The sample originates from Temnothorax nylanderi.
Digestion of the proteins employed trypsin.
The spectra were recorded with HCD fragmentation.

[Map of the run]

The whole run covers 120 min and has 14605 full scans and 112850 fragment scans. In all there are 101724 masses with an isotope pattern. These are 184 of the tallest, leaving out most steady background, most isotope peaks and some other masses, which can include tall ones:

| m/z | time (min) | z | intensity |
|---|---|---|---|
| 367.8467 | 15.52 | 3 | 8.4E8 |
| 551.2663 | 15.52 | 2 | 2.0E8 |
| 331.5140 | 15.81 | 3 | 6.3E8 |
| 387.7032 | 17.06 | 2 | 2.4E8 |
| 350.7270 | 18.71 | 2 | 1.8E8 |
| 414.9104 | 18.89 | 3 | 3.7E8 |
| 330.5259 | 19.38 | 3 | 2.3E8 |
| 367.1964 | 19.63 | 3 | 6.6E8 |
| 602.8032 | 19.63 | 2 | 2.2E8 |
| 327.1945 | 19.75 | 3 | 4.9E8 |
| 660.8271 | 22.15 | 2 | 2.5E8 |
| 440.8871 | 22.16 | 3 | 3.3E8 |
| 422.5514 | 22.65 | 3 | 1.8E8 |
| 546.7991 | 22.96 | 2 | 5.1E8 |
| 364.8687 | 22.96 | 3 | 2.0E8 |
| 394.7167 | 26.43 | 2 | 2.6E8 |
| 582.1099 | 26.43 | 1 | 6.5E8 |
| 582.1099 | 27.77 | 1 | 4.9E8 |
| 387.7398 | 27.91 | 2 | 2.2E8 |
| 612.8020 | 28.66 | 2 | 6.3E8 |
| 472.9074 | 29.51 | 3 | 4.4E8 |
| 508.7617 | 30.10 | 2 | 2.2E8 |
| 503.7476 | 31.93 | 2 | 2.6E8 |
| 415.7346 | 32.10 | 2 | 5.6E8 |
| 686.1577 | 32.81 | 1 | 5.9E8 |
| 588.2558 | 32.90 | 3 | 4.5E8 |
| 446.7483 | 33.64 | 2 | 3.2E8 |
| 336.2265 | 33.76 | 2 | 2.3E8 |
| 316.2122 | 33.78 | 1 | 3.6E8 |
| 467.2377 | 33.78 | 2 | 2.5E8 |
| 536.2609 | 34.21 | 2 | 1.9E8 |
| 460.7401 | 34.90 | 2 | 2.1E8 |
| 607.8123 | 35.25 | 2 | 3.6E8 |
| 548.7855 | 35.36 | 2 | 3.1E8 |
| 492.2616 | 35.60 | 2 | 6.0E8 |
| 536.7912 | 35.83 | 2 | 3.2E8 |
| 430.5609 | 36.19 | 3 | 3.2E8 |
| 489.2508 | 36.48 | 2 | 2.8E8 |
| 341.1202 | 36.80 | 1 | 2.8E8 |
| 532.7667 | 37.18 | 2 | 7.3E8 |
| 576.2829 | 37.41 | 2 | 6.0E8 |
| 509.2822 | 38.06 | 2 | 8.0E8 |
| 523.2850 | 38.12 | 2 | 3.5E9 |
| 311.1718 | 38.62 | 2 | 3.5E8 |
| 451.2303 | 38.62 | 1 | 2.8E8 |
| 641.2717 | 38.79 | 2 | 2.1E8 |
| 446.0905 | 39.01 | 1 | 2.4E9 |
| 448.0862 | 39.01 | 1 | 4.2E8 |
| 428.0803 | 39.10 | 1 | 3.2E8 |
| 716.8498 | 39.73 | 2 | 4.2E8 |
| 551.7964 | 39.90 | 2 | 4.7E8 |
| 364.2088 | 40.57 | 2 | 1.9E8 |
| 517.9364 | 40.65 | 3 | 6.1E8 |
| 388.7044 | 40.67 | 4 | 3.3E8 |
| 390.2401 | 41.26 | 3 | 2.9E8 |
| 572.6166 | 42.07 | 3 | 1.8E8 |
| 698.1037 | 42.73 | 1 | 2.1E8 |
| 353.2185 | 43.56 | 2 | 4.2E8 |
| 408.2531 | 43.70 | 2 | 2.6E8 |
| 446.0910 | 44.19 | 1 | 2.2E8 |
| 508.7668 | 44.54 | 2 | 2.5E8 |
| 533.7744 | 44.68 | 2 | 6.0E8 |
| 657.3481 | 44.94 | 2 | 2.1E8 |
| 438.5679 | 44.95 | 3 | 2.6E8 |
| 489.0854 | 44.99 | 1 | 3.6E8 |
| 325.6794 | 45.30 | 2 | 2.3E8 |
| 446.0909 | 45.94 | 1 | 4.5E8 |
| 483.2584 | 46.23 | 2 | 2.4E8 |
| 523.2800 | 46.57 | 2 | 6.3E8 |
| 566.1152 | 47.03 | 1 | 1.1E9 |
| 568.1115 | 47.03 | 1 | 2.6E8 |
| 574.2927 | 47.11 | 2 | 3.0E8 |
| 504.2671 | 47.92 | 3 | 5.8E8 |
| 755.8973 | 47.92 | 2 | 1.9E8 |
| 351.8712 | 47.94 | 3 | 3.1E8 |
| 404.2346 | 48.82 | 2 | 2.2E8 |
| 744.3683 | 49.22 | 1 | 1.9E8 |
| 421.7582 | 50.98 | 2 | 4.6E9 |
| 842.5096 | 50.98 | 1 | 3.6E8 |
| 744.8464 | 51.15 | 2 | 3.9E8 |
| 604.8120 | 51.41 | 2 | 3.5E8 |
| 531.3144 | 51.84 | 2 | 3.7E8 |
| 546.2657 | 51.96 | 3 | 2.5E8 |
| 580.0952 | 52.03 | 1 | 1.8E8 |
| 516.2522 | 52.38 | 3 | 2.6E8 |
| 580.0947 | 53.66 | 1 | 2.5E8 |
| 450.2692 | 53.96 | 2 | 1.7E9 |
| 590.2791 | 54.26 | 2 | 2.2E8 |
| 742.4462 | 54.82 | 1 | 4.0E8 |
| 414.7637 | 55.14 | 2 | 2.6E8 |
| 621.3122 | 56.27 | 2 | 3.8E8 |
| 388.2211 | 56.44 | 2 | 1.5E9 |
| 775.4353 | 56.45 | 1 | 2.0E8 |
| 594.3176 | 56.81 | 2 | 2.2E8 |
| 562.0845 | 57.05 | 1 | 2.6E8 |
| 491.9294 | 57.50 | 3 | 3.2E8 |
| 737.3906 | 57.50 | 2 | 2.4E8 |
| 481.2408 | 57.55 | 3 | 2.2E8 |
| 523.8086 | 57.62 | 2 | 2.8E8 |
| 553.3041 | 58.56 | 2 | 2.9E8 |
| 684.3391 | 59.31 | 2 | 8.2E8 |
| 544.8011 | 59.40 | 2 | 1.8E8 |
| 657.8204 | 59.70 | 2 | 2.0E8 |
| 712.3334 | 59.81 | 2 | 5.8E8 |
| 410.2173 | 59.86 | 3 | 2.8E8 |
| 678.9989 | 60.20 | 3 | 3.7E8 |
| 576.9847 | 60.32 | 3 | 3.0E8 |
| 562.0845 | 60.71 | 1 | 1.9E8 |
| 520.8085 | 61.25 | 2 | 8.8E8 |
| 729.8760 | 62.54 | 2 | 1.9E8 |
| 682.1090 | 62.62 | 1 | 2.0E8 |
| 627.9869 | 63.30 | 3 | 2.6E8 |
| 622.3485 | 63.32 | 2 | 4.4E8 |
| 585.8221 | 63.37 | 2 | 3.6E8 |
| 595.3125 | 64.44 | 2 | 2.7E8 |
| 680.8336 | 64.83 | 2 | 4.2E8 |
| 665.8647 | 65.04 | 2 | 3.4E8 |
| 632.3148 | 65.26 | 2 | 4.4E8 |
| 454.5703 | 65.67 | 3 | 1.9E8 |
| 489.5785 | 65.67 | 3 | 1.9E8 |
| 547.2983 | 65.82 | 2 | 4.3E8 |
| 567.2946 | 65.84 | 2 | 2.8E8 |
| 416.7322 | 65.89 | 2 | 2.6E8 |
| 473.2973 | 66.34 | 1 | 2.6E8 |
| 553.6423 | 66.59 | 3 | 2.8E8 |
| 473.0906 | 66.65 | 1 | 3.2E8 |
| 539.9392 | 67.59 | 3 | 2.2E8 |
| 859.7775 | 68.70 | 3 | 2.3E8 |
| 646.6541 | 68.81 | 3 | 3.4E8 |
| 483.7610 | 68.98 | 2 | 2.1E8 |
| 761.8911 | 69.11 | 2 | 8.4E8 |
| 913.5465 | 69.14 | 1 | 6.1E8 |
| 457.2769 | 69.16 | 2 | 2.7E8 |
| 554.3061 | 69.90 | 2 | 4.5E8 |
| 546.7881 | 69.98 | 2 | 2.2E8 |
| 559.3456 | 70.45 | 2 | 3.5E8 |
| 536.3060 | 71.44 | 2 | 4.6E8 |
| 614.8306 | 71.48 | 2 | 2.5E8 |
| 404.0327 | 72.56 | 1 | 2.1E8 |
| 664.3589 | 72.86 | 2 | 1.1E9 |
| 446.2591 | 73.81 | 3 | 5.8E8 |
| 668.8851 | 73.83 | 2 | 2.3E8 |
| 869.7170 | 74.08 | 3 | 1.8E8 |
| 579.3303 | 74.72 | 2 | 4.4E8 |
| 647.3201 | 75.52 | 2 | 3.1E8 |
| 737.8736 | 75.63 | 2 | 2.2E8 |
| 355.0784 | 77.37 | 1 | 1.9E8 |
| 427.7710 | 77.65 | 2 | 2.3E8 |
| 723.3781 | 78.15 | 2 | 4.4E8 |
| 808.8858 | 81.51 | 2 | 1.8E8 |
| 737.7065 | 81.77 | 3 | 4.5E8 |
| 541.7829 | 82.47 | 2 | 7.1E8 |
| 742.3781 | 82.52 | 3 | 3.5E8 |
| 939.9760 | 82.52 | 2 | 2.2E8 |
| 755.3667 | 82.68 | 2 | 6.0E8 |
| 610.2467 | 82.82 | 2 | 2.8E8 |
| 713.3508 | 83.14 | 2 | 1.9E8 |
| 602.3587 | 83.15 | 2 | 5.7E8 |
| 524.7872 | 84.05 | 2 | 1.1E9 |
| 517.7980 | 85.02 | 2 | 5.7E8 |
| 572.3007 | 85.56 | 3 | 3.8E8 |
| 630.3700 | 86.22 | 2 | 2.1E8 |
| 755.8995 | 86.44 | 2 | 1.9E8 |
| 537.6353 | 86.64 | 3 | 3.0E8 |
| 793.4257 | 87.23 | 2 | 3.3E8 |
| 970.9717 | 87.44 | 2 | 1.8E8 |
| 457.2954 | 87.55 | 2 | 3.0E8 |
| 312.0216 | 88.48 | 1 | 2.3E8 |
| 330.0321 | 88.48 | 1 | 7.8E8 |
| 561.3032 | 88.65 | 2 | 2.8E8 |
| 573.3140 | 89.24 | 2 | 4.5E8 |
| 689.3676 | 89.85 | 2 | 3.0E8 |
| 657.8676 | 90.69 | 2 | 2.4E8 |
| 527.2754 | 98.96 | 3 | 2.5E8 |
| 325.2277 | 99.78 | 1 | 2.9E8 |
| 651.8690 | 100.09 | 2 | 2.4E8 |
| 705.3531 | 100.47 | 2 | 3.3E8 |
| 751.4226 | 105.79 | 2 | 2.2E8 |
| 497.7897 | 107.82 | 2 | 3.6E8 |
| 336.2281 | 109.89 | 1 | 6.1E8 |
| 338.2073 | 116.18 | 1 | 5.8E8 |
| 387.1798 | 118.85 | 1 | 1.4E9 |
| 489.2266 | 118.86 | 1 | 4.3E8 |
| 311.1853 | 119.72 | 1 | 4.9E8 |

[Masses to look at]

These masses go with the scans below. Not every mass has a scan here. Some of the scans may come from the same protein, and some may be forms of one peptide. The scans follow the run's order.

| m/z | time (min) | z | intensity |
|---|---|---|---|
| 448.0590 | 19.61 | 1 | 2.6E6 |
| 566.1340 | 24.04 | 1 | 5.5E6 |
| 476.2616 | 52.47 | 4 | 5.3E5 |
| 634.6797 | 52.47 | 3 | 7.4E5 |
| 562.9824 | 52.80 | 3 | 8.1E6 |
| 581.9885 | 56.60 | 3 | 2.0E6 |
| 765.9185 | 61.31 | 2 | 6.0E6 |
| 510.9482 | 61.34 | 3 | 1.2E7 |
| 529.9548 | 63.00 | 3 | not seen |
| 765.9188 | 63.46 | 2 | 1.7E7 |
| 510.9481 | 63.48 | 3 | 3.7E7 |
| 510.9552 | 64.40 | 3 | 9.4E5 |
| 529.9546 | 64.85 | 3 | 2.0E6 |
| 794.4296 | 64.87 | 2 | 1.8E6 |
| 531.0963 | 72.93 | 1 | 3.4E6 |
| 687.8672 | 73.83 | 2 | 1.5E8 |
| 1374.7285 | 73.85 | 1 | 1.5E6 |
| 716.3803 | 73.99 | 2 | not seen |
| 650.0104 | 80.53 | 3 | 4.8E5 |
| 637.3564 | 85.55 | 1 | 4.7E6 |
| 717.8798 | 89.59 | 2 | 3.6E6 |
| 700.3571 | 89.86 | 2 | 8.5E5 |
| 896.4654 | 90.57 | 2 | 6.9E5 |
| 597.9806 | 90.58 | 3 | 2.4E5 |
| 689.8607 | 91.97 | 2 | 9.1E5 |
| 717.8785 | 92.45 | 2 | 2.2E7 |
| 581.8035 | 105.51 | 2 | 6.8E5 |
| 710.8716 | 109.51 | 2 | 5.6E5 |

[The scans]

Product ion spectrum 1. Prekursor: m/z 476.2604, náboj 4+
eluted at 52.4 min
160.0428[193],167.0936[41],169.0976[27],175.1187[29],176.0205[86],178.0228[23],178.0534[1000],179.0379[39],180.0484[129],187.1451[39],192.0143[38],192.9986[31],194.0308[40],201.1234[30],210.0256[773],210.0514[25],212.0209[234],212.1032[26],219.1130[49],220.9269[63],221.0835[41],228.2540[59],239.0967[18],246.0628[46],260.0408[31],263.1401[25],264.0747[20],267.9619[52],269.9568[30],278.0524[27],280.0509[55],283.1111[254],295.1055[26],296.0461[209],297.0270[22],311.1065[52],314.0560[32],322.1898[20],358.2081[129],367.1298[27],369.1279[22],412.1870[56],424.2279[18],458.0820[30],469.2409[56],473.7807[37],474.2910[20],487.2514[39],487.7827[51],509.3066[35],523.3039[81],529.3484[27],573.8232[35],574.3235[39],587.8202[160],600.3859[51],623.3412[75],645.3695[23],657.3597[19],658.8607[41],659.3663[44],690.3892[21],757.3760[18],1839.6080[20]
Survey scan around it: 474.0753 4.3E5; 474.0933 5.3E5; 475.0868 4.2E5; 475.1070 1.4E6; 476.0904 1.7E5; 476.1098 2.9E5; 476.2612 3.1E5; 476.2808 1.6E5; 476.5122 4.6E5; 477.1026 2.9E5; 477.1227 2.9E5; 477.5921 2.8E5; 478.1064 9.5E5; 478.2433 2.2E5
Top candidate: TNRRVSFIAEAAVEPNK
Assignment confidence: strong, 90%
From: Apolipophorins (DBV15_00558, A0A4S2KSG0, Temnothorax longispinosus)
Interpreted peaks:
- y3, 358.2081
- y4-H2O, 469.2409
- y4, 487.2514
- b8²⁺, 487.7827
- b9²⁺, 523.3039
- b10²⁺, 587.8202
- b11²⁺, 623.3412
- y6, 657.3597
- b12²⁺, 658.8607
- b12²⁺ iso1, 659.3663

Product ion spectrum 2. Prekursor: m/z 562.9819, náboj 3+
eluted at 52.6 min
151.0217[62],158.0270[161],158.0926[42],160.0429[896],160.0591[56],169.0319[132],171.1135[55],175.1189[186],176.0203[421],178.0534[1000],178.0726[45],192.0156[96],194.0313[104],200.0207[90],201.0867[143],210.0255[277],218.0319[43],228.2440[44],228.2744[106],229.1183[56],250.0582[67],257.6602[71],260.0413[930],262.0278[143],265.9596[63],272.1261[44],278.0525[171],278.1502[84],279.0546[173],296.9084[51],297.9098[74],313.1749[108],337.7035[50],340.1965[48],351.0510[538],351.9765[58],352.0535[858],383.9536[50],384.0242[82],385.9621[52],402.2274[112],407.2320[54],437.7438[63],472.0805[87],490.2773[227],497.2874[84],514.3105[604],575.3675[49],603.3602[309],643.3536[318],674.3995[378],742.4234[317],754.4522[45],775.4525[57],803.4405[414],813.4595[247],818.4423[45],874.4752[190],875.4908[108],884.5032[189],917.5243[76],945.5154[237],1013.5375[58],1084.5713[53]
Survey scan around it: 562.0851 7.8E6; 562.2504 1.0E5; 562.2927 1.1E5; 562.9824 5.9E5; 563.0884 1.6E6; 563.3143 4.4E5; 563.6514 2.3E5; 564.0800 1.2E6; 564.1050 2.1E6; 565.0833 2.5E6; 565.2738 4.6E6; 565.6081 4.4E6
Top candidate: RVSFIAEAAVEPNKR
Assignment confidence: very strong, 99%
From: Apolipophorins (DBV15_00558, A0A4S2KSG0, Temnothorax longispinosus)
Interpreted peaks:
- y1-NH3, 158.0926
- y1, 175.1189
- y4²⁺, 257.6602
- int AEA, 272.1261
- y5-H2O²⁺, 313.1749
- b6²⁺, 337.7035
- int PNK, 340.1965
- b7²⁺, 402.2274
- y7²⁺, 407.2320
- b8²⁺, 437.7438
- b4, 490.2773
- y4-NH3, 497.2874
- y4, 514.3105
- a5, 575.3675
- b5, 603.3602
- y5, 643.3536
- b6, 674.3995
- y6, 742.4234
- a7, 775.4525
- b7, 803.4405
- y7, 813.4595
- b8, 874.4752
- y8, 884.5032
- a9, 917.5243
- b9, 945.5154
- y9, 1013.5375
- y10, 1084.5713

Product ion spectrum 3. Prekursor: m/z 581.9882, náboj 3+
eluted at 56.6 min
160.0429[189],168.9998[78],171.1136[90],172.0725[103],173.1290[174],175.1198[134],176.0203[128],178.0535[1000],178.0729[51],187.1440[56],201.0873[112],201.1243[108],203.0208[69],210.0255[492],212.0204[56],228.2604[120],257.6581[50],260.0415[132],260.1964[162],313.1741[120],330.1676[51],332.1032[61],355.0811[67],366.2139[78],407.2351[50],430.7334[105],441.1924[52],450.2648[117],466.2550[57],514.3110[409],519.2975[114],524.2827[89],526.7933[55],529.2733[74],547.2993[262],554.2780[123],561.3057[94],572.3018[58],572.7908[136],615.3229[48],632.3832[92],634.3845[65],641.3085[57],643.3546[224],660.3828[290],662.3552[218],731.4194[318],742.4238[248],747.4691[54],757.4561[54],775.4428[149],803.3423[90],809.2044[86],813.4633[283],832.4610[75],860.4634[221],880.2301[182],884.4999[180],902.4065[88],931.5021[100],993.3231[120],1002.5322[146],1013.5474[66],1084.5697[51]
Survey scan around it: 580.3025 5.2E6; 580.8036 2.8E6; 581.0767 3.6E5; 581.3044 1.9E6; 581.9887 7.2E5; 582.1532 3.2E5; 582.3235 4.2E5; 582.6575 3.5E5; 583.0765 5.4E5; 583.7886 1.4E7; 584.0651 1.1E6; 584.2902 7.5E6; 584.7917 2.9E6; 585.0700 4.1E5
Relative to scan 2, the neutral mass is about 57.02 Da heavier. The peaks in common include scan 2's y4²⁺, y5, y6, y7, y7²⁺, y8, y9 and y10. Moved by the same mass, divided by the ion's charge: scan 2's b4 to 547.2993, b5 to 660.3828, b6 to 731.4194, b6²⁺ to 366.2139, b7 to 860.4634.
Top candidate: (cam)-RVSFIAEAAVEPNKR
Assignment confidence: weak, 55%
Also possible: other (weak, 45%)
From: Apolipophorins (DBV15_00558, A0A4S2KSG0, Temnothorax longispinosus), if the peptide is right
Interpreted peaks:
- y1, 175.1198
- y4²⁺, 257.6581
- y5-H2O²⁺, 313.1741
- b6²⁺, 366.2139
- y7²⁺, 407.2351
- b7²⁺, 430.7334
- b8²⁺, 466.2550
- y4, 514.3110
- b4, 547.2993
- y5, 643.3546
- b5, 660.3828
- b6, 731.4194
- y6, 742.4238
- y7, 813.4633
- b7, 860.4634
- y8, 884.4999
- b8, 931.5021
- b9, 1002.5322
- y9, 1013.5474
- y10, 1084.5697

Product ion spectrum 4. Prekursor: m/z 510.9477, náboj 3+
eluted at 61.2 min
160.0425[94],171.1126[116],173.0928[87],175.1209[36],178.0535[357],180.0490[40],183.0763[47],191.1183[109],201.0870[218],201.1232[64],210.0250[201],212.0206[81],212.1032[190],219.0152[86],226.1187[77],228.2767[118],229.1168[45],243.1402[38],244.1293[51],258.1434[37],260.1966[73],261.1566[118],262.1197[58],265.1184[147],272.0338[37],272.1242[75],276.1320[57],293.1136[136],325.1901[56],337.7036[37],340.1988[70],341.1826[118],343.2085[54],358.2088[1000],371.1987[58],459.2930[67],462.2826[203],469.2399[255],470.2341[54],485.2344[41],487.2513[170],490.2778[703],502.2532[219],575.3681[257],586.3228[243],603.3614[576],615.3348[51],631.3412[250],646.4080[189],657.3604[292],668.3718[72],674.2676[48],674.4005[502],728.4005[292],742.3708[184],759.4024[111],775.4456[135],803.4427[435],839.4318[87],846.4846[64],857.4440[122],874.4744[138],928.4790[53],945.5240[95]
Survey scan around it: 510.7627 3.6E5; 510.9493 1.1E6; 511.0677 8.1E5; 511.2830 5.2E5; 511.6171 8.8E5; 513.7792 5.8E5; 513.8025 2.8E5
Compared with scan 2, this peptide measures about 156.10 Da lighter. Recurring here: that scan's b4, b5, b6, b6²⁺, b7, b8 and b9. Moved by the same mass: scan 2's y4 to 358.2088 (y3 here), y5 to 487.2513 (y4 here), y6 to 586.3228 (y5 here), y7 to 657.3604 (y6 here), y8 to 728.4005 (y7 here).
Top candidate: RVSFIAEAAVEPNK
Assignment confidence: very strong, 99%
From: Apolipophorins (DBV15_00558, A0A4S2KSG0, Temnothorax longispinosus)
Interpreted peaks:
- int AV, 171.1126
- int AE-CO, 173.0928
- int AE-H2O, 183.0763
- int AE, 201.0870
- int VE-CO, 201.1232
- int PN, 212.1032
- int VE, 229.1168
- y4²⁺, 244.1293
- y2, 261.1566
- int AEA, 272.1242
- b6²⁺, 337.7036
- y3-H2O, 340.1988
- y3-NH3, 341.1826
- b3, 343.2085
- y3, 358.2088
- a4, 462.2826
- y4-H2O, 469.2399
- y4, 487.2513
- b4, 490.2778
- a5, 575.3681
- y5, 586.3228
- b5, 603.3614
- a6, 646.4080
- y6, 657.3604
- b6, 674.4005
- y7, 728.4005
- a7, 775.4456
- b7, 803.4427
- y8-H2O, 839.4318
- a8, 846.4846
- y8, 857.4440
- b8, 874.4744
- y9, 928.4790
- b9, 945.5240

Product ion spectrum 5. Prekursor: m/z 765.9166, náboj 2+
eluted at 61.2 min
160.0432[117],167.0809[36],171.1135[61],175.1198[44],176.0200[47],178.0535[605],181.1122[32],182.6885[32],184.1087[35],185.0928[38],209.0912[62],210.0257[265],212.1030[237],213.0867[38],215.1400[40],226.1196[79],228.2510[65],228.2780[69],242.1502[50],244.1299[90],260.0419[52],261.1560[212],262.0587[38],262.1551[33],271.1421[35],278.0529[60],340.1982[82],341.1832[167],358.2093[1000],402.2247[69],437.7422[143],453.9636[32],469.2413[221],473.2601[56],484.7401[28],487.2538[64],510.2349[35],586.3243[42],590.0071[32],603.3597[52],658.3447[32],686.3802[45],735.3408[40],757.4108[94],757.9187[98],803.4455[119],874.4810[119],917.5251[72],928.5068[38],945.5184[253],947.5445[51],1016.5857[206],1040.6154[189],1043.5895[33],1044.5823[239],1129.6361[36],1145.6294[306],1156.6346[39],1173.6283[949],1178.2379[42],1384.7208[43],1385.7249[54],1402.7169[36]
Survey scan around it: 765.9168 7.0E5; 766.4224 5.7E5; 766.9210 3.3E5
The same neutral mass as scan 4, at another charge and at about the same time. Shared peaks include scan 4's b5, b7, b8, b9, y2, y3, y4 and y5.
Top candidate: RVSFIAEAAVEPNK
Assignment confidence: very strong, 99%
From: Apolipophorins (DBV15_00558, A0A4S2KSG0, Temnothorax longispinosus)
Interpreted peaks:
- int AV, 171.1135
- int PN-CO, 184.1087
- int PN, 212.1030
- int AAV, 242.1502
- y2-NH3, 244.1299
- y2, 261.1560
- y3-H2O, 340.1982
- y3-NH3, 341.1832
- y3, 358.2093
- b7²⁺, 402.2247
- b8²⁺, 437.7422
- y4-H2O, 469.2413
- b9²⁺, 473.2601
- y4, 487.2538
- y5, 586.3243
- b5, 603.3597
- precursor-NH3²⁺, 757.4108
- precursor-NH3²⁺ iso1, 757.9187
- b7, 803.4455
- b8, 874.4810
- a9, 917.5251
- b9, 945.5184
- a10, 1016.5857
- b10, 1044.5823
- a11, 1145.6294
- b11, 1173.6283
- b13, 1384.7208
- b13 iso1, 1385.7249

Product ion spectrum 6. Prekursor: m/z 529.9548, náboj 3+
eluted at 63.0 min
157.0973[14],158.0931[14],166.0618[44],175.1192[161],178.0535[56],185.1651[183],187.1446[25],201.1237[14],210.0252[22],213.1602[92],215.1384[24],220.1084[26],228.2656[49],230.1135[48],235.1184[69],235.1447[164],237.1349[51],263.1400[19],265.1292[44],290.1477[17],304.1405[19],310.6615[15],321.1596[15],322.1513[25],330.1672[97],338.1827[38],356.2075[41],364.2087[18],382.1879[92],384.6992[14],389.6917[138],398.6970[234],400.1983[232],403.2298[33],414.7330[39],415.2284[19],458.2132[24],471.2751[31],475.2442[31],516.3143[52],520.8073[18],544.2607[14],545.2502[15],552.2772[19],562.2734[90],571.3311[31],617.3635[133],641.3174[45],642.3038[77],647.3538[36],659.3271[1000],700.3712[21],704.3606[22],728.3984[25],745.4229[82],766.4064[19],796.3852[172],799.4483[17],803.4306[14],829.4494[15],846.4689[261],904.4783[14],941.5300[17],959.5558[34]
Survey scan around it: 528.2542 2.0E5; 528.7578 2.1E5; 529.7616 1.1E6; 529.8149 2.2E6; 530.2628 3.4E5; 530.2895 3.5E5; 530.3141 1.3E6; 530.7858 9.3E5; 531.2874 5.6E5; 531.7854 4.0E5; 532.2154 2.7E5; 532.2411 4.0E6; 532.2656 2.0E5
Top candidate: VSFIAEAAVEPNK(cam)R
Assignment confidence: very weak, 35%
Also possible: other (moderate, 65%)
From: Apolipophorins (DBV15_00558, A0A4S2KSG0, Temnothorax longispinosus), if the peptide is right
Interpreted peaks:
- y1-NH3, 158.0931
- y1, 175.1192
- y4, 571.3311
- y5, 700.3712
- y6, 799.4483
- y8, 941.5300

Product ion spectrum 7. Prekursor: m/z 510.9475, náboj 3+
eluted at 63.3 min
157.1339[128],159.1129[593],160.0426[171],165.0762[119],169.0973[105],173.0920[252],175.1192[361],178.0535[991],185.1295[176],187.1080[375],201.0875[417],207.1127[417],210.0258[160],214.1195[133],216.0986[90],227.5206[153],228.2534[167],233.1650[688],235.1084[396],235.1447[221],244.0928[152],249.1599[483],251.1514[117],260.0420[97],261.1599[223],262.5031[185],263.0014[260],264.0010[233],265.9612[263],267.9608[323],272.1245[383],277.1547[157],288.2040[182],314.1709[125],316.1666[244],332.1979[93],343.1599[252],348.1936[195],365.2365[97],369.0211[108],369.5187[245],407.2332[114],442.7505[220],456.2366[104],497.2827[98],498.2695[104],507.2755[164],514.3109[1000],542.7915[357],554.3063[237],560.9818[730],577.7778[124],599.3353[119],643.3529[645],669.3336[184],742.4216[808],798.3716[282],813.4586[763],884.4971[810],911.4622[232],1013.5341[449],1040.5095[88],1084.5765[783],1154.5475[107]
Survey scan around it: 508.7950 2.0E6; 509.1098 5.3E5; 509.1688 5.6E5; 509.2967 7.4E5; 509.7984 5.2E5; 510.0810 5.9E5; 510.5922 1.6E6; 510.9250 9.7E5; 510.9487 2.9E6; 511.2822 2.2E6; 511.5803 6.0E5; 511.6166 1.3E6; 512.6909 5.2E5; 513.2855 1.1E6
Relative to scan 2, this peptide measures about 156.10 Da lighter. Recurring here: that scan's y4, y5, y6, y7, y7²⁺, y8, y9 and y10.
Top candidate: VSFIAEAAVEPNKR
Assignment confidence: very strong, 99%
From: Apolipophorins (DBV15_00558, A0A4S2KSG0, Temnothorax longispinosus)
Interpreted peaks:
- int IA-CO, 157.1339
- a2, 159.1129
- b2-H2O, 169.0973
- int AE-CO, 173.0920
- y1, 175.1192
- int IA, 185.1295
- b2, 187.1080
- int AE, 201.0875
- int SF-CO, 207.1127
- int FI-CO, 233.1650
- int SF, 235.1084
- int FI, 261.1599
- int AEA, 272.1245
- int IAE, 314.1709
- b3-H2O, 316.1666
- int FIA, 332.1979
- int AEAA, 343.1599
- int SFI, 348.1936
- y7²⁺, 407.2332
- y8²⁺, 442.7505
- y4-NH3, 497.2827
- y9-H2O²⁺, 498.2695
- y9²⁺, 507.2755
- y4, 514.3109
- y10²⁺, 542.7915
- y11²⁺, 599.3353
- y5, 643.3529
- y6, 742.4216
- y7, 813.4586
- y8, 884.4971
- y9, 1013.5341
- y10, 1084.5765
Probably mixed in: LYVNELEDHEIR (3+, m/z 510.59): b2 277.1547, y2 288.2040, y4 554.3063, y5 669.3336, y6 798.3716, y7 911.4622, y9 1154.5475

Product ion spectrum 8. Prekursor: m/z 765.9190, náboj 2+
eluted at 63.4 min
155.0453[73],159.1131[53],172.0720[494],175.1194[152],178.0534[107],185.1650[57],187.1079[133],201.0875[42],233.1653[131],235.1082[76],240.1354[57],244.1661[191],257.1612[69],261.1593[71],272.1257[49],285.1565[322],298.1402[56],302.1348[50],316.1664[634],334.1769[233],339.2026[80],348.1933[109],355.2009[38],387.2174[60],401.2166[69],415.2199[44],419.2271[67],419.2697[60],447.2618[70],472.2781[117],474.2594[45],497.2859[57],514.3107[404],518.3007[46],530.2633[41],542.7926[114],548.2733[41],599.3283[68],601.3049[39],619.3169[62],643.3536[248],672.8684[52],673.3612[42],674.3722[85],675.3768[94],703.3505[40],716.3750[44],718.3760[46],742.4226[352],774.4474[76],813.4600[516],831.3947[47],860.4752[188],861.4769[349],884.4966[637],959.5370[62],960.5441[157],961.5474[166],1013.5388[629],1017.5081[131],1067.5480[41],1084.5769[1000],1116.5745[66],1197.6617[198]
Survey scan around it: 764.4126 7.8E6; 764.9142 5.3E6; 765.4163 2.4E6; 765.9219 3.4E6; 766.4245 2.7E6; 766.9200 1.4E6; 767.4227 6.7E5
The same neutral mass as scan 7, at another charge and at about the same time. Shared peaks include scan 7's y5, y6, y7, y8, y9, y10, y10²⁺ and y11²⁺.
Top candidate: VSFIAEAAVEPNKR
Assignment confidence: very strong, 99%
From: Apolipophorins (DBV15_00558, A0A4S2KSG0, Temnothorax longispinosus)
Interpreted peaks:
- a2, 159.1131
- y1, 175.1194
- b2, 187.1079
- int AE, 201.0875
- int FI-CO, 233.1653
- int SF, 235.1082
- int FI, 261.1593
- int AEA, 272.1257
- b3-H2O, 316.1664
- b3, 334.1769
- int SFI, 348.1933
- int SFIA, 419.2271
- b4, 447.2618
- y4-NH3, 497.2859
- y4, 514.3107
- b5, 518.3007
- y10²⁺, 542.7926
- y11²⁺, 599.3283
- y5, 643.3536
- y12²⁺, 672.8684
- b7, 718.3760
- y6, 742.4226
- y7, 813.4600
- y8, 884.4966
- y9, 1013.5388
- y10-NH3, 1067.5480
- y10, 1084.5769
- y11, 1197.6617

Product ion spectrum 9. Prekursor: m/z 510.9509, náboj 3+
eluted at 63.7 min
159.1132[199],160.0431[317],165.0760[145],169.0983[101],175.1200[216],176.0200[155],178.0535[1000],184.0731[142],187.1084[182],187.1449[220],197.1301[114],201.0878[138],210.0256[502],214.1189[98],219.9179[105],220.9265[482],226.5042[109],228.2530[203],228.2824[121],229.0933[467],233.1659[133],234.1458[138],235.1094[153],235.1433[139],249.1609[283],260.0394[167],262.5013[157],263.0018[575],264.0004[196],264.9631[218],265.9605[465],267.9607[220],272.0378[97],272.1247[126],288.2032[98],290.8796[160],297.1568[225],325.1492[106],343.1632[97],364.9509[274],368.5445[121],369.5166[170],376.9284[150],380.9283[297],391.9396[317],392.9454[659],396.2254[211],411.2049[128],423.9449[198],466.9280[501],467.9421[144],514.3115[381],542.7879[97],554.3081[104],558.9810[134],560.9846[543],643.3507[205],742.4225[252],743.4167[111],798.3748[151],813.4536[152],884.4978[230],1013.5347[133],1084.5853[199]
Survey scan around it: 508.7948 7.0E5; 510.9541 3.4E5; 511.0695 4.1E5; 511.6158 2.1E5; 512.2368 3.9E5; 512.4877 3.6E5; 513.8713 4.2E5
Same neutral mass as scan 8, at another charge and at about the same time. The peaks in common include that scan's y4, y5, y6, y7, y8, y9, y10 and y10²⁺.
Top candidate: VSFIAEAAVEPNKR
Assignment confidence: strong, 90%
From: Apolipophorins (DBV15_00558, A0A4S2KSG0, Temnothorax longispinosus)
Interpreted peaks:
- a2, 159.1132
- b2-H2O, 169.0983
- y1, 175.1200
- b2, 187.1084
- y4, 514.3115
- y10²⁺, 542.7879
- y5, 643.3507
- y6, 742.4225
- y7, 813.4536
- y8, 884.4978
- y9, 1013.5347
- y10, 1084.5853

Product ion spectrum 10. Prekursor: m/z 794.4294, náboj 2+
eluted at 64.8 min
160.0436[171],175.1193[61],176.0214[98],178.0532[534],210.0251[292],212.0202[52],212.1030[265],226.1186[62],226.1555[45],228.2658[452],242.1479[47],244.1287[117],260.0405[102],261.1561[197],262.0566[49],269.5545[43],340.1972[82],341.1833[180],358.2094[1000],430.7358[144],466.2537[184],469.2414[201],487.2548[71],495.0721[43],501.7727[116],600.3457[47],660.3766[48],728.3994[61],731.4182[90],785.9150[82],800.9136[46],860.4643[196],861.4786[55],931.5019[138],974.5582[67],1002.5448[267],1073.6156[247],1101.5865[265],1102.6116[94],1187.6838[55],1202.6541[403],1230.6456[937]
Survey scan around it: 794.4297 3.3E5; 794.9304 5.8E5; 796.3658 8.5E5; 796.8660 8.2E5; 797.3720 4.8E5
Top candidate: (cam)-RVSFIAEAAVEPNK
Assignment confidence: weak, 45%
Also possible: other (weak, 55%)
From: Apolipophorins (DBV15_00558, A0A4S2KSG0, Temnothorax longispinosus), if the peptide is right
Interpreted peaks:
- int PN, 212.1030
- y2-NH3, 244.1287
- y2, 261.1561
- y3-H2O, 340.1972
- y3-NH3, 341.1833
- y3, 358.2094
- b7²⁺, 430.7358
- b8²⁺, 466.2537
- y4-H2O, 469.2414
- y4, 487.2548
- b9²⁺, 501.7727
- b5, 660.3766
- y7, 728.3994
- b6, 731.4182
- precursor-NH3²⁺, 785.9150
- b7, 860.4643
- b8, 931.5019
- b9, 1002.5448
- a11, 1202.6541
- b11, 1230.6456

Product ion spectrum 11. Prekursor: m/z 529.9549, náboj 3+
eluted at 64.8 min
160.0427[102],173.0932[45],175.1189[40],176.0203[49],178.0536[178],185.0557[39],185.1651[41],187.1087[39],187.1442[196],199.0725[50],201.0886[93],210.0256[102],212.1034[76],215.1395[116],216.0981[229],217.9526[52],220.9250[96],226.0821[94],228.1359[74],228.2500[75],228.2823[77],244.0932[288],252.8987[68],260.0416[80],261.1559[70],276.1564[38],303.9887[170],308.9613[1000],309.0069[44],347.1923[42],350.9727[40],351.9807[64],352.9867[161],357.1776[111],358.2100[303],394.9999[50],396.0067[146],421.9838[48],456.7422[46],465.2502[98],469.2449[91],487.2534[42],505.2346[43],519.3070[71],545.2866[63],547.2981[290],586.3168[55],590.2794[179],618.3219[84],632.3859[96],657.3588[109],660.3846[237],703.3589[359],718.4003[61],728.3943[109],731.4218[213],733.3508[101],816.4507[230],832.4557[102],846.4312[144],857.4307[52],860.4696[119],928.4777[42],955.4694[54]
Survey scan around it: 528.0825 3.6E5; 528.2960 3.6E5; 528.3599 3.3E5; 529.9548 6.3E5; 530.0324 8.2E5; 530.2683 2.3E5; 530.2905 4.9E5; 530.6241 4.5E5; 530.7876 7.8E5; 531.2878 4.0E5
Relative to scan 4, this peptide measures about 57.02 Da heavier. Shared peaks include that scan's y2, y3, y4, y5, y6, y7, y8 and y9. Shifted by that mass: scan 4's b4 to 547.2981, b5 to 660.3846, b6 to 731.4218, b7 to 860.4696.
Top candidate: (cam)-RVSFIAEAAVEPNK
Assignment confidence: moderate, 65%
Also possible: other (very weak, 35%)
From: Apolipophorins (DBV15_00558, A0A4S2KSG0, Temnothorax longispinosus), if the peptide is right
Interpreted peaks:
- y2, 261.1559
- y3, 358.2100
- y4-H2O, 469.2449
- y4, 487.2534
- a4, 519.3070
- b4, 547.2981
- y5, 586.3168
- a5, 632.3859
- y6, 657.3588
- b5, 660.3846
- y7, 728.3943
- b6, 731.4218
- y8, 857.4307
- b7, 860.4696
- y9, 928.4777

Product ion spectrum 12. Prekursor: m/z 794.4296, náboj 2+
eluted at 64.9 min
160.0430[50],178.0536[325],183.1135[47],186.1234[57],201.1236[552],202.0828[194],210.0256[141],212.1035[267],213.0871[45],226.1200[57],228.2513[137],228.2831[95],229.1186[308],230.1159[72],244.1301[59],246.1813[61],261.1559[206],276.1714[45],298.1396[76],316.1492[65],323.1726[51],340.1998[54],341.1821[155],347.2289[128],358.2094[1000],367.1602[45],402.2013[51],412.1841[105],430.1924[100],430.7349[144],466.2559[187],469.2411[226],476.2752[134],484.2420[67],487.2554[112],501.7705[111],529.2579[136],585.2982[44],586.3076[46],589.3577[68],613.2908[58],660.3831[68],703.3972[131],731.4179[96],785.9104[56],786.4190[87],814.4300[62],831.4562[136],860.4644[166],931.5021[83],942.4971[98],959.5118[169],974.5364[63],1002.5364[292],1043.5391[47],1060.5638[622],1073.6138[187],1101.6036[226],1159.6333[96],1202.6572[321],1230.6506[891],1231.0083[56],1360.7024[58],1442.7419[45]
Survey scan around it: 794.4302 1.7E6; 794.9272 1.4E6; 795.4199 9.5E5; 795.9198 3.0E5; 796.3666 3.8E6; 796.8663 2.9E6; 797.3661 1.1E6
Top candidate: (cam)-RVSFIAEAAVEPNK
Assignment confidence: weak, 40%
Also possible: other (weak, 60%)
From: Apolipophorins (DBV15_00558, A0A4S2KSG0, Temnothorax longispinosus), if the peptide is right
Interpreted peaks:
- int VE-CO, 201.1236
- int PN, 212.1035
- int VE, 229.1186
- y2-NH3, 244.1301
- y2, 261.1559
- y3-H2O, 340.1998
- y3-NH3, 341.1821
- y3, 358.2094
- b7²⁺, 430.7349
- b8²⁺, 466.2559
- y4-H2O, 469.2411
- y4, 487.2554
- b9²⁺, 501.7705
- y11-NH3²⁺, 586.3076
- b5, 660.3831
- b6, 731.4179
- precursor-NH3²⁺, 785.9104
- precursor-NH3²⁺ iso1, 786.4190
- b7, 860.4644
- b8, 931.5021
- a9, 974.5364
- b9, 1002.5364
- a10, 1073.6138
- b10, 1101.6036
- a11, 1202.6572
- b11, 1230.6506

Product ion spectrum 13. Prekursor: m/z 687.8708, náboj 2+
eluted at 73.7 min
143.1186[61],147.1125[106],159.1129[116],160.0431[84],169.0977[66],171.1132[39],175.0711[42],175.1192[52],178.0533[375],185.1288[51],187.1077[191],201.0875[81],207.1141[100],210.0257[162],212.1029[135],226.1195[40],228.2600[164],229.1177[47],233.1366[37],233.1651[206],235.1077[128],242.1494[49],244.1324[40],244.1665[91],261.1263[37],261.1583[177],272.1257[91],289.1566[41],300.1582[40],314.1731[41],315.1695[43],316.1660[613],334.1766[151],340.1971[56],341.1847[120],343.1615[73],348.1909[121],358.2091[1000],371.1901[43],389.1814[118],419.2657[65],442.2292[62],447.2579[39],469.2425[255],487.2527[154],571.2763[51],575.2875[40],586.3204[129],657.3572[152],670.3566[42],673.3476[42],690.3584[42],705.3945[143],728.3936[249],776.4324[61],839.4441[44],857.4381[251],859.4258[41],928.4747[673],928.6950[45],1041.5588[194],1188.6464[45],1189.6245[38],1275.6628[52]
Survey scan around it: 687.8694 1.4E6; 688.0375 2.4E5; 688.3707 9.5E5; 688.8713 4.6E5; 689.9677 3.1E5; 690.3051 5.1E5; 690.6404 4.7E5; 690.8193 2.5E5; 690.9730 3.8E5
Relative to scan 5, the neutral mass is about 156.09 Da lighter. The peaks in common include that scan's y2, y3, y4 and y5. Moved by the same mass: scan 5's b5 to 447.2579 (b4 here).
Top candidate: VSFIAEAAVEPNK
Assignment confidence: very strong, 99%
From: Apolipophorins (DBV15_00558, A0A4S2KSG0, Temnothorax longispinosus)
Interpreted peaks:
- int AV-CO, 143.1186
- y1, 147.1125
- a2, 159.1129
- b2-H2O, 169.0977
- int AV, 171.1132
- int IA, 185.1288
- b2, 187.1077
- int AE, 201.0875
- int SF-CO, 207.1141
- int PN, 212.1029
- int VE, 229.1177
- int SF, 235.1077
- int AAV, 242.1494
- y2-NH3, 244.1324
- y2, 261.1583
- int AEA, 272.1257
- int AVE, 300.1582
- int IAE, 314.1731
- b3-H2O, 316.1660
- b3, 334.1766
- y3-H2O, 340.1971
- y3-NH3, 341.1847
- int AEAA, 343.1615
- int SFI, 348.1909
- y3, 358.2091
- int EAAV, 371.1901
- a4, 419.2657
- b4, 447.2579
- y4-H2O, 469.2425
- y4, 487.2527
- y5, 586.3204
- y6, 657.3572
- y7, 728.3936
- y8, 857.4381
- y9, 928.4747
- y10, 1041.5588
- y12, 1275.6628

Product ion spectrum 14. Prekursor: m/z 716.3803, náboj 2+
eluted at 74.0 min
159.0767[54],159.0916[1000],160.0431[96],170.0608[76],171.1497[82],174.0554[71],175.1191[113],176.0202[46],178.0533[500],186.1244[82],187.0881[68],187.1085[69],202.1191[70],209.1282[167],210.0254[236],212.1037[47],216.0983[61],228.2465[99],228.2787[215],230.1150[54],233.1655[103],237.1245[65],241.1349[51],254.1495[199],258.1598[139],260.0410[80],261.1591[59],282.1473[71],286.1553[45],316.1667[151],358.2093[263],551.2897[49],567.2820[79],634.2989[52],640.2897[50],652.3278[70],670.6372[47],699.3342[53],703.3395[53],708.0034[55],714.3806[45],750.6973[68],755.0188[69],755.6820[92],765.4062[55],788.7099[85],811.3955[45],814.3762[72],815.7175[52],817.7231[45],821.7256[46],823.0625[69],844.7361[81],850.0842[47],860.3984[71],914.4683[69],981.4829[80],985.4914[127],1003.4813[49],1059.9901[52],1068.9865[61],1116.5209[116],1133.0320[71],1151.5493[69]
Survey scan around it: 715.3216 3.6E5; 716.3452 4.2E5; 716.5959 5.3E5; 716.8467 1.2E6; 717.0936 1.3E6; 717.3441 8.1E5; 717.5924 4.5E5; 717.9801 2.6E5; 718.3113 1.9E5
Top candidate: VSFIAEAAVE(cam)PNK
Assignment confidence: very weak, 35%
Also possible: other (moderate, 65%)
From: Apolipophorins (DBV15_00558, A0A4S2KSG0, Temnothorax longispinosus), if the peptide is right
Interpreted peaks:
- b2, 187.1085
- y2, 261.1591
- b3-H2O, 316.1667
- y3, 358.2093
- y6, 714.3806
- y8, 914.4683
- y9, 985.4914

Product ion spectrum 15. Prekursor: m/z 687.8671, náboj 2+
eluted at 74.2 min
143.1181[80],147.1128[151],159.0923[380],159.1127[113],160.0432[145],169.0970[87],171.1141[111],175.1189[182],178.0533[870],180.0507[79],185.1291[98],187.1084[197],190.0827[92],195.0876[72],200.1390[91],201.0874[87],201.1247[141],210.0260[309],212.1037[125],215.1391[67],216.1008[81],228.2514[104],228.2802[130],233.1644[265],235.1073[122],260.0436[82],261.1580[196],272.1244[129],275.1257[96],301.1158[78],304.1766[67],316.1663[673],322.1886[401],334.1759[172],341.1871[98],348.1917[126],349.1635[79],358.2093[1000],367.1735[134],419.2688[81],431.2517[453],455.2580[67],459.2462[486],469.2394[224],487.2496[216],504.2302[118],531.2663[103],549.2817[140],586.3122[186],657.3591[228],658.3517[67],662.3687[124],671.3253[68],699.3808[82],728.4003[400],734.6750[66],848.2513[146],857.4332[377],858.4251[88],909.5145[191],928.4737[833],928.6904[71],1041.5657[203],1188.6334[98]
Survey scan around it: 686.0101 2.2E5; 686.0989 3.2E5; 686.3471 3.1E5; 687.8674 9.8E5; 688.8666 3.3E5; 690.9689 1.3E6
Same precursor as scan 13. Recurring here: scan 13's y3, y4, y5, y6, y7, y8, y9 and y10.
Top candidate: VSFIAEAAVEPNK
Assignment confidence: very strong, 99%
From: Apolipophorins (DBV15_00558, A0A4S2KSG0, Temnothorax longispinosus)
Interpreted peaks:
- int AV-CO, 143.1181
- y1, 147.1128
- a2, 159.1127
- b2-H2O, 169.0970
- int AV, 171.1141
- int IA, 185.1291
- b2, 187.1084
- int AE, 201.0874
- int PN, 212.1037
- int SF, 235.1073
- y2, 261.1580
- int AEA, 272.1244
- b3-H2O, 316.1663
- b3, 334.1759
- y3-NH3, 341.1871
- int SFI, 348.1917
- y3, 358.2093
- y4-H2O, 469.2394
- y4, 487.2496
- y5, 586.3122
- y6, 657.3591
- y7, 728.4003
- y8, 857.4332
- y9, 928.4737
- y10, 1041.5657
- y11, 1188.6334

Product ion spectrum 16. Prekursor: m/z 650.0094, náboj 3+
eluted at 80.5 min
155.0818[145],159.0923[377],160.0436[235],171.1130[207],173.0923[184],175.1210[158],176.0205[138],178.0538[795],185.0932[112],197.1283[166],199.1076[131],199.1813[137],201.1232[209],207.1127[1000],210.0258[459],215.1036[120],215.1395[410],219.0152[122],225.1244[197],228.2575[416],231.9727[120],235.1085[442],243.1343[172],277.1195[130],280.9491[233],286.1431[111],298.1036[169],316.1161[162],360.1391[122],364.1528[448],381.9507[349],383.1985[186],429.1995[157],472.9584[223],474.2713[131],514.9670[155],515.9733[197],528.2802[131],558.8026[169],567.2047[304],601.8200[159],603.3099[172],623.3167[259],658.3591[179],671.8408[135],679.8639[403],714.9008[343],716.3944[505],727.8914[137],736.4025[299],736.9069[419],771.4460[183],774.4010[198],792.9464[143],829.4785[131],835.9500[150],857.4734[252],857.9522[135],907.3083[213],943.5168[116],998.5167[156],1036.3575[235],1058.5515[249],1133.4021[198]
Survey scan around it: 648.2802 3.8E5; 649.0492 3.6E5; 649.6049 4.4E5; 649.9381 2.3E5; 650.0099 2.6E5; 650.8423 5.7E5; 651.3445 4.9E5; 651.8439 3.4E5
Top candidate: SFEILLETPNSK(carb)TNRR
Assignment confidence: very weak, 35%
Also possible: other (moderate, 65%)
From: Apolipophorins (DBV15_00558, A0A4S2KSG0, Temnothorax longispinosus), if the peptide is right
Interpreted peaks:
- y1, 175.1210
- a2, 207.1127
- b2, 235.1085
- b3, 364.1528
- y9²⁺, 558.8026
- y10²⁺, 623.3167
- y11²⁺, 679.8639
- y12-NH3²⁺, 727.8914
- y12²⁺, 736.4025
- y12²⁺ iso1, 736.9069
- y13²⁺, 792.9464
- y14²⁺, 857.4734
- y8-NH3, 998.5167

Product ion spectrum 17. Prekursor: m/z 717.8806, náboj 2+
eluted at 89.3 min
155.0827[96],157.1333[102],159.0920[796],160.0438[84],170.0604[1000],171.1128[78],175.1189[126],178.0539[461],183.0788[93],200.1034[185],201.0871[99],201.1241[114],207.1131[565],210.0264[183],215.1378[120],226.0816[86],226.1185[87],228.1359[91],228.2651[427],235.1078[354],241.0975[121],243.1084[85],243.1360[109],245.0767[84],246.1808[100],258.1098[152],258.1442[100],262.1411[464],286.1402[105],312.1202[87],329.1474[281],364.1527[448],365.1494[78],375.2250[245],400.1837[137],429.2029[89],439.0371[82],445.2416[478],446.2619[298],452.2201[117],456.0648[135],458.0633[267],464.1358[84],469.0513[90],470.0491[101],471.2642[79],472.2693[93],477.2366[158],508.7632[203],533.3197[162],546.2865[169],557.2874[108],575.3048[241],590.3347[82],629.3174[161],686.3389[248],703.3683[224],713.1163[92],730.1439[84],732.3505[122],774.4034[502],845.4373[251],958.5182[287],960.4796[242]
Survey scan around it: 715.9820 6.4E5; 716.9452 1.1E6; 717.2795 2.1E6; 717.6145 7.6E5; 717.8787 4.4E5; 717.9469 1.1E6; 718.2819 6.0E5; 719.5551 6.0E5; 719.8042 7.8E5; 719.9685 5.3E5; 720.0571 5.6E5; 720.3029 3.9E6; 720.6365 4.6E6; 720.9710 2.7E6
Top candidate: SFEILLE(cam)TPNSK
Assignment confidence: strong, 90%
From: Apolipophorins (DBV15_00558, A0A4S2KSG0, Temnothorax longispinosus)
Interpreted peaks:
- a2, 207.1131
- b2, 235.1078
- b3, 364.1527
- int TPNS, 400.1837
- y4, 445.2416
- b4, 477.2366
- y5, 546.2865
- y6, 732.3505
- y7, 845.4373
- y8, 958.5182

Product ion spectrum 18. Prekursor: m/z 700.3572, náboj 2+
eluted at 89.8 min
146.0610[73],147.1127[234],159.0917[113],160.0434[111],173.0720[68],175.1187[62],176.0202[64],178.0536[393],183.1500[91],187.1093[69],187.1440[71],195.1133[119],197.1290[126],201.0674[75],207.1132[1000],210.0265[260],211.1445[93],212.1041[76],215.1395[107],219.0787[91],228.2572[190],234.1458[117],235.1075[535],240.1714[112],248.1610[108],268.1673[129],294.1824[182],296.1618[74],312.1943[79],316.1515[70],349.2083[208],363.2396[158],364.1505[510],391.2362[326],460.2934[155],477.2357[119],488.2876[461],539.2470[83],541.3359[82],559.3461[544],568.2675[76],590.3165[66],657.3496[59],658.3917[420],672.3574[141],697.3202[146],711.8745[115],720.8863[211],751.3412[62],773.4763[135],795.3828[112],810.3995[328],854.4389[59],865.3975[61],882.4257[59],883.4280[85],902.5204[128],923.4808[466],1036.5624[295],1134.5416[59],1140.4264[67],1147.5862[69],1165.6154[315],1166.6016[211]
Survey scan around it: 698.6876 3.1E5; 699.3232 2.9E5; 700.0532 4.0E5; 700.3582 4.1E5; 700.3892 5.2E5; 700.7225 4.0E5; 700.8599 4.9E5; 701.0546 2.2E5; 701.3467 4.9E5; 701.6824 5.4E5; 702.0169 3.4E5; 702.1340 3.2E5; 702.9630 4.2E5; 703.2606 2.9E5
Against scan 17, this peptide measures about 35.05 Da lighter. Recurring here: that scan's b2, b3 and b4. Shifted by that mass: that scan's y6 to 697.3202, y7 to 810.3995, y8 to 923.4808.
Top candidate: SFEILLETPNSK and a sodium ion in place of a proton (+21.982 Da), position not fixed by the fragments
Assignment confidence: strong, 90%
From: Apolipophorins (DBV15_00558, A0A4S2KSG0, Temnothorax longispinosus)
Interpreted peaks:
- y1, 147.1127
- a2, 207.1132
- y2, 234.1458
- b2, 235.1075
- b3, 364.1505
- b4, 477.2357
- b5, 590.3165
- y6, 697.3202
- y7, 810.3995
- b7, 854.4389
- y8, 923.4808
- y9, 1036.5624
- y10-H2O, 1147.5862
- y10, 1165.6154

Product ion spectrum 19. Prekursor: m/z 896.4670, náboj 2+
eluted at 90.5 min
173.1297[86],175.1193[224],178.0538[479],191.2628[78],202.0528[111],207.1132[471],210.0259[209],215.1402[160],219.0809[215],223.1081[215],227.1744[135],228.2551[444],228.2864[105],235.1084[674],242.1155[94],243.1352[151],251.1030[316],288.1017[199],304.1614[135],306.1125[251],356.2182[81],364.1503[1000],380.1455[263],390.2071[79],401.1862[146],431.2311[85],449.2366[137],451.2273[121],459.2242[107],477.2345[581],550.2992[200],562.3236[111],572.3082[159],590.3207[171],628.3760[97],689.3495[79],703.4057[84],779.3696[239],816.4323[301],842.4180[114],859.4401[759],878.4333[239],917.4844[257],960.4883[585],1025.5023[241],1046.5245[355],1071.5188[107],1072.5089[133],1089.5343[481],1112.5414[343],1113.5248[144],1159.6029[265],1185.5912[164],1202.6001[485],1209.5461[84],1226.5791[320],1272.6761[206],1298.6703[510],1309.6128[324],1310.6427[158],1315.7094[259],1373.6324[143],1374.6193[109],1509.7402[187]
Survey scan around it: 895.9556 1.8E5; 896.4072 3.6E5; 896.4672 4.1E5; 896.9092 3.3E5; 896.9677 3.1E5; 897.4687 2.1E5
Relative to scan 17, this peptide measures about 357.17 Da heavier. Shared peaks include that scan's b2, b3 and b4. Moved by the same mass: that scan's y6 to 1089.5343 (y9 here), y7 to 1202.6001 (y10 here), y8 to 1315.7094 (y11 here).
Top candidate: SFEILLETPNSK(carb)TNR
Assignment confidence: strong, 90%
From: Apolipophorins (DBV15_00558, A0A4S2KSG0, Temnothorax longispinosus)
Interpreted peaks:
- y1, 175.1193
- a2, 207.1132
- int EI-CO, 215.1402
- int IL, 227.1744
- b2, 235.1084
- int EI, 243.1352
- int EIL, 356.2182
- b3, 364.1503
- y3, 390.2071
- b4-H2O, 459.2242
- b4, 477.2345
- a5, 562.3236
- b5-H2O, 572.3082
- b5, 590.3207
- b6, 703.4057
- y7-NH3, 842.4180
- y7, 859.4401
- y8, 960.4883
- y9-H2O, 1071.5188
- y9-NH3, 1072.5089
- y9, 1089.5343
- y10-NH3, 1185.5912
- y10, 1202.6001
- y11-NH3, 1298.6703
- y11, 1315.7094

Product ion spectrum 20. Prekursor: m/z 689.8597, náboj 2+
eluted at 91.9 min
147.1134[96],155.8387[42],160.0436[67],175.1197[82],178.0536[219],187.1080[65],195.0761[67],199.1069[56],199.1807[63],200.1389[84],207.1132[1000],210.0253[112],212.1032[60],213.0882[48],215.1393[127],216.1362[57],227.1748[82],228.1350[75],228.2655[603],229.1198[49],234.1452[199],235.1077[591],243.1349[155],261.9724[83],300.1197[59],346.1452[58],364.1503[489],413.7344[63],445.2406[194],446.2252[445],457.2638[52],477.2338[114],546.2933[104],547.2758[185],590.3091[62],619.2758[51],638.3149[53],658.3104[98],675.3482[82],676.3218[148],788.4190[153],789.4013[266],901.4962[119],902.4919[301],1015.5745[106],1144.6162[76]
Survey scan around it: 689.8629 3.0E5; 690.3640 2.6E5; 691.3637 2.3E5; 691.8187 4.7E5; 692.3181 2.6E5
Relative to scan 17, this peptide measures about 56.04 Da lighter. The peaks in common include that scan's b2, b3 and b4. Moved by the same mass: that scan's y6 to 676.3218, y7 to 789.4013, y8 to 902.4919.
Top candidate: SFEILLETPN(deam)SK
Assignment confidence: very strong, 98%
From: Apolipophorins (DBV15_00558, A0A4S2KSG0, Temnothorax longispinosus)
Interpreted peaks:
- y1, 147.1134
- int TP, 199.1069
- int IL-CO, 199.1807
- a2, 207.1132
- int PN(deam), 213.0882
- int EI-CO, 215.1393
- y2-H2O, 216.1362
- int IL, 227.1748
- y2, 234.1452
- b2, 235.1077
- int EI, 243.1349
- int PN(deam)S, 300.1197
- b3-H2O, 346.1452
- b3, 364.1503
- y4, 446.2252
- int LLET, 457.2638
- b4, 477.2338
- y5, 547.2758
- b5, 590.3091
- y6-H2O, 658.3104
- y6, 676.3218
- y7, 789.4013
- y8, 902.4919
- y9, 1015.5745
- y10, 1144.6162

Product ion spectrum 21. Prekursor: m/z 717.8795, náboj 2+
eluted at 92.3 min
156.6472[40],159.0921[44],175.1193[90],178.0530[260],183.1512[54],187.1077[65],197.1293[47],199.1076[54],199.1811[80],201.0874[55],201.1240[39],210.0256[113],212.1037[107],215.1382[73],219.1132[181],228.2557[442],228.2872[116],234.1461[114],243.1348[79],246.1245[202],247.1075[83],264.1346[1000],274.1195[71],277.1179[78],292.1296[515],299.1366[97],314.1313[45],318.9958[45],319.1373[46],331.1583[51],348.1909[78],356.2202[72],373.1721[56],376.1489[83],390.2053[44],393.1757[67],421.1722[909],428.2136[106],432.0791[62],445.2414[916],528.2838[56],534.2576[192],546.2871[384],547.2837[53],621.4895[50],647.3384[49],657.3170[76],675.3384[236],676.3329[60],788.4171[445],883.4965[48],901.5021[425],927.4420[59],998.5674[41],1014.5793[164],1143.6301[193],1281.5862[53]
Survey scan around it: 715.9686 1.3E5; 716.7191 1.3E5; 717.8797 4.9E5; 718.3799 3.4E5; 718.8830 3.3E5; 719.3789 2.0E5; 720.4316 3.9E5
Top candidate: (cam)-SFEILLETPNSK
Assignment confidence: moderate, 70%
Also possible: other (very weak, 30%)
From: Apolipophorins (DBV15_00558, A0A4S2KSG0, Temnothorax longispinosus), if the peptide is right
Interpreted peaks:
- int TP, 199.1076
- int PN, 212.1037
- int EI-CO, 215.1382
- y2, 234.1461
- int EI, 243.1348
- a2, 264.1346
- b2-H2O, 274.1195
- int FE, 277.1179
- b2, 292.1296
- int PNS, 299.1366
- y3-NH3, 331.1583
- y3, 348.1909
- int EIL, 356.2202
- int FEI, 390.2053
- a3, 393.1757
- b3, 421.1722
- y4-NH3, 428.2136
- y4, 445.2414
- y5-H2O, 528.2838
- b4, 534.2576
- y5, 546.2871
- b5, 647.3384
- y6-H2O, 657.3170
- y6, 675.3384
- y7, 788.4171
- y8-H2O, 883.4965
- y8, 901.5021
- y9, 1014.5793
- y10, 1143.6301

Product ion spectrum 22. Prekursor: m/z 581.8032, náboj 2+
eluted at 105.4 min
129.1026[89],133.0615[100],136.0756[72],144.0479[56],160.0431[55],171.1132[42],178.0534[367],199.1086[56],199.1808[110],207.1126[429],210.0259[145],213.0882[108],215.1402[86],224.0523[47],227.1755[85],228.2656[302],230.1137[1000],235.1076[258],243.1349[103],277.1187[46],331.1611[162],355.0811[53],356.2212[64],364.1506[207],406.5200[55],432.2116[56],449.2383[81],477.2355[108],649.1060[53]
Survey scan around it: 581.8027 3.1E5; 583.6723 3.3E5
Relative to scan 17, the neutral mass is about 272.15 Da lighter. Shared peaks include scan 17's b2, b3 and b4.
Top candidate: SFEILLETPN
Assignment confidence: very strong, 99%
From: Apolipophorins (DBV15_00558, A0A4S2KSG0, Temnothorax longispinosus)
Interpreted peaks:
- y1, 133.0615
- int TP-CO, 171.1132
- int TP, 199.1086
- int IL-CO, 199.1808
- a2, 207.1126
- y2-NH3, 213.0882
- int EI-CO, 215.1402
- int IL, 227.1755
- y2, 230.1137
- b2, 235.1076
- int EI, 243.1349
- int FE, 277.1187
- y3, 331.1611
- int EIL, 356.2212
- b3, 364.1506
- a4, 449.2383
- b4, 477.2355

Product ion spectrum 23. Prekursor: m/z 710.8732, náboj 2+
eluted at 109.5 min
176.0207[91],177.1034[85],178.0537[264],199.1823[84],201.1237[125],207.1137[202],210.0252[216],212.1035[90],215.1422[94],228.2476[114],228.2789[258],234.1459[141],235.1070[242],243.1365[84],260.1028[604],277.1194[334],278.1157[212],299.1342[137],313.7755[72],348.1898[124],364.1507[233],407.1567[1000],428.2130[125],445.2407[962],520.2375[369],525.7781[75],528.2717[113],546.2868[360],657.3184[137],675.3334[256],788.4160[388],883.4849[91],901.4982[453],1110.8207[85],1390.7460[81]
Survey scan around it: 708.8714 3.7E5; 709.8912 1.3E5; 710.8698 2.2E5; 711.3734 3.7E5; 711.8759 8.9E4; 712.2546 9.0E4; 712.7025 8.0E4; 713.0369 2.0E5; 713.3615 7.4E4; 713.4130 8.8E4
Top candidate: (carb)-SFEILLETPNSK
Assignment confidence: strong, 90%
From: Apolipophorins (DBV15_00558, A0A4S2KSG0, Temnothorax longispinosus)
Interpreted peaks:
- int PN, 212.1035
- y2, 234.1459
- int EI, 243.1365
- b2-H2O, 260.1028
- int FE, 277.1194
- b2, 278.1157
- int PNS, 299.1342
- y3, 348.1898
- b3, 407.1567
- y4-NH3, 428.2130
- y4, 445.2407
- b4, 520.2375
- y5-H2O, 528.2717
- y5, 546.2868
- y6-H2O, 657.3184
- y6, 675.3334
- y7, 788.4160
- y8-H2O, 883.4849
- y8, 901.4982

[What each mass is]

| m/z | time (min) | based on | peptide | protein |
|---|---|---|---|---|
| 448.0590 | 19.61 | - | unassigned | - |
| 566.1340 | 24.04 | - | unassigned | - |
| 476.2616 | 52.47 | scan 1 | TNRRVSFIAEAAVEPNK | Apolipophorins (A0A4S2KSG0) |
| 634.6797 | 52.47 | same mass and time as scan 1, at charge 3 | TNRRVSFIAEAAVEPNK | Apolipophorins (A0A4S2KSG0) |
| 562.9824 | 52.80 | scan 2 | RVSFIAEAAVEPNKR | Apolipophorins (A0A4S2KSG0) |
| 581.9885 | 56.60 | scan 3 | (cam)-RVSFIAEAAVEPNKR (uncertain) | Apolipophorins (A0A4S2KSG0), if the peptide is right |
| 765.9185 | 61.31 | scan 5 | RVSFIAEAAVEPNK | Apolipophorins (A0A4S2KSG0) |
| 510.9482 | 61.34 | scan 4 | RVSFIAEAAVEPNK | Apolipophorins (A0A4S2KSG0) |
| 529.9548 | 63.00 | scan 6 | VSFIAEAAVEPNK(cam)R (only a guess) | Apolipophorins (A0A4S2KSG0), if the peptide is right |
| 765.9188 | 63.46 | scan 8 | VSFIAEAAVEPNKR | Apolipophorins (A0A4S2KSG0) |
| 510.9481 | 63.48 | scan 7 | VSFIAEAAVEPNKR | Apolipophorins (A0A4S2KSG0) |
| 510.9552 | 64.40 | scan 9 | VSFIAEAAVEPNKR | Apolipophorins (A0A4S2KSG0) |
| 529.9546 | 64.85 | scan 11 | (cam)-RVSFIAEAAVEPNK (uncertain) | Apolipophorins (A0A4S2KSG0), if the peptide is right |
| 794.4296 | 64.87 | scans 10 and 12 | (cam)-RVSFIAEAAVEPNK (only a guess) | Apolipophorins (A0A4S2KSG0), if the peptide is right |
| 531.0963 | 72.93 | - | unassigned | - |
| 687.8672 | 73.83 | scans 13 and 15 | VSFIAEAAVEPNK | Apolipophorins (A0A4S2KSG0) |
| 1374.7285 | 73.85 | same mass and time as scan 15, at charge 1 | VSFIAEAAVEPNK | Apolipophorins (A0A4S2KSG0) |
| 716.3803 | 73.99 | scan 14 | VSFIAEAAVE(cam)PNK (only a guess) | Apolipophorins (A0A4S2KSG0), if the peptide is right |
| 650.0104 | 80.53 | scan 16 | SFEILLETPNSK(carb)TNRR (only a guess) | Apolipophorins (A0A4S2KSG0), if the peptide is right |
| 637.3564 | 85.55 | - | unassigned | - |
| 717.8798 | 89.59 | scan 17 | SFEILLE(cam)TPNSK | Apolipophorins (A0A4S2KSG0) |
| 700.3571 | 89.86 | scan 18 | SFEILLETPNSK and a sodium ion in place of a proton (+21.982 Da), position not fixed by the fragments | Apolipophorins (A0A4S2KSG0) |
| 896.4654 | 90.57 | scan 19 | SFEILLETPNSK(carb)TNR | Apolipophorins (A0A4S2KSG0) |
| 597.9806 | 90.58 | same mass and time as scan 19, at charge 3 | SFEILLETPNSK(carb)TNR | Apolipophorins (A0A4S2KSG0) |
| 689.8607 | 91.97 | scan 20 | SFEILLETPN(deam)SK | Apolipophorins (A0A4S2KSG0) |
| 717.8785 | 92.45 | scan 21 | (cam)-SFEILLETPNSK (uncertain) | Apolipophorins (A0A4S2KSG0), if the peptide is right |
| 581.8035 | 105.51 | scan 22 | SFEILLETPN | Apolipophorins (A0A4S2KSG0) |
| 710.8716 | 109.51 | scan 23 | (carb)-SFEILLETPNSK | Apolipophorins (A0A4S2KSG0) |

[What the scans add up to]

- Scans 1, 2, 4, 5, 7, 8, 9, 13, 15, 17, 18, 19, 20, 22 and 23: 8 peptides of Apolipophorins (DBV15_00558, A0A4S2KSG0, Temnothorax longispinosus). These scans cover residues 1057-1086 of its 3437 residues. Scans 3, 6, 10, 11, 12, 14, 16 and 21 may belong here too.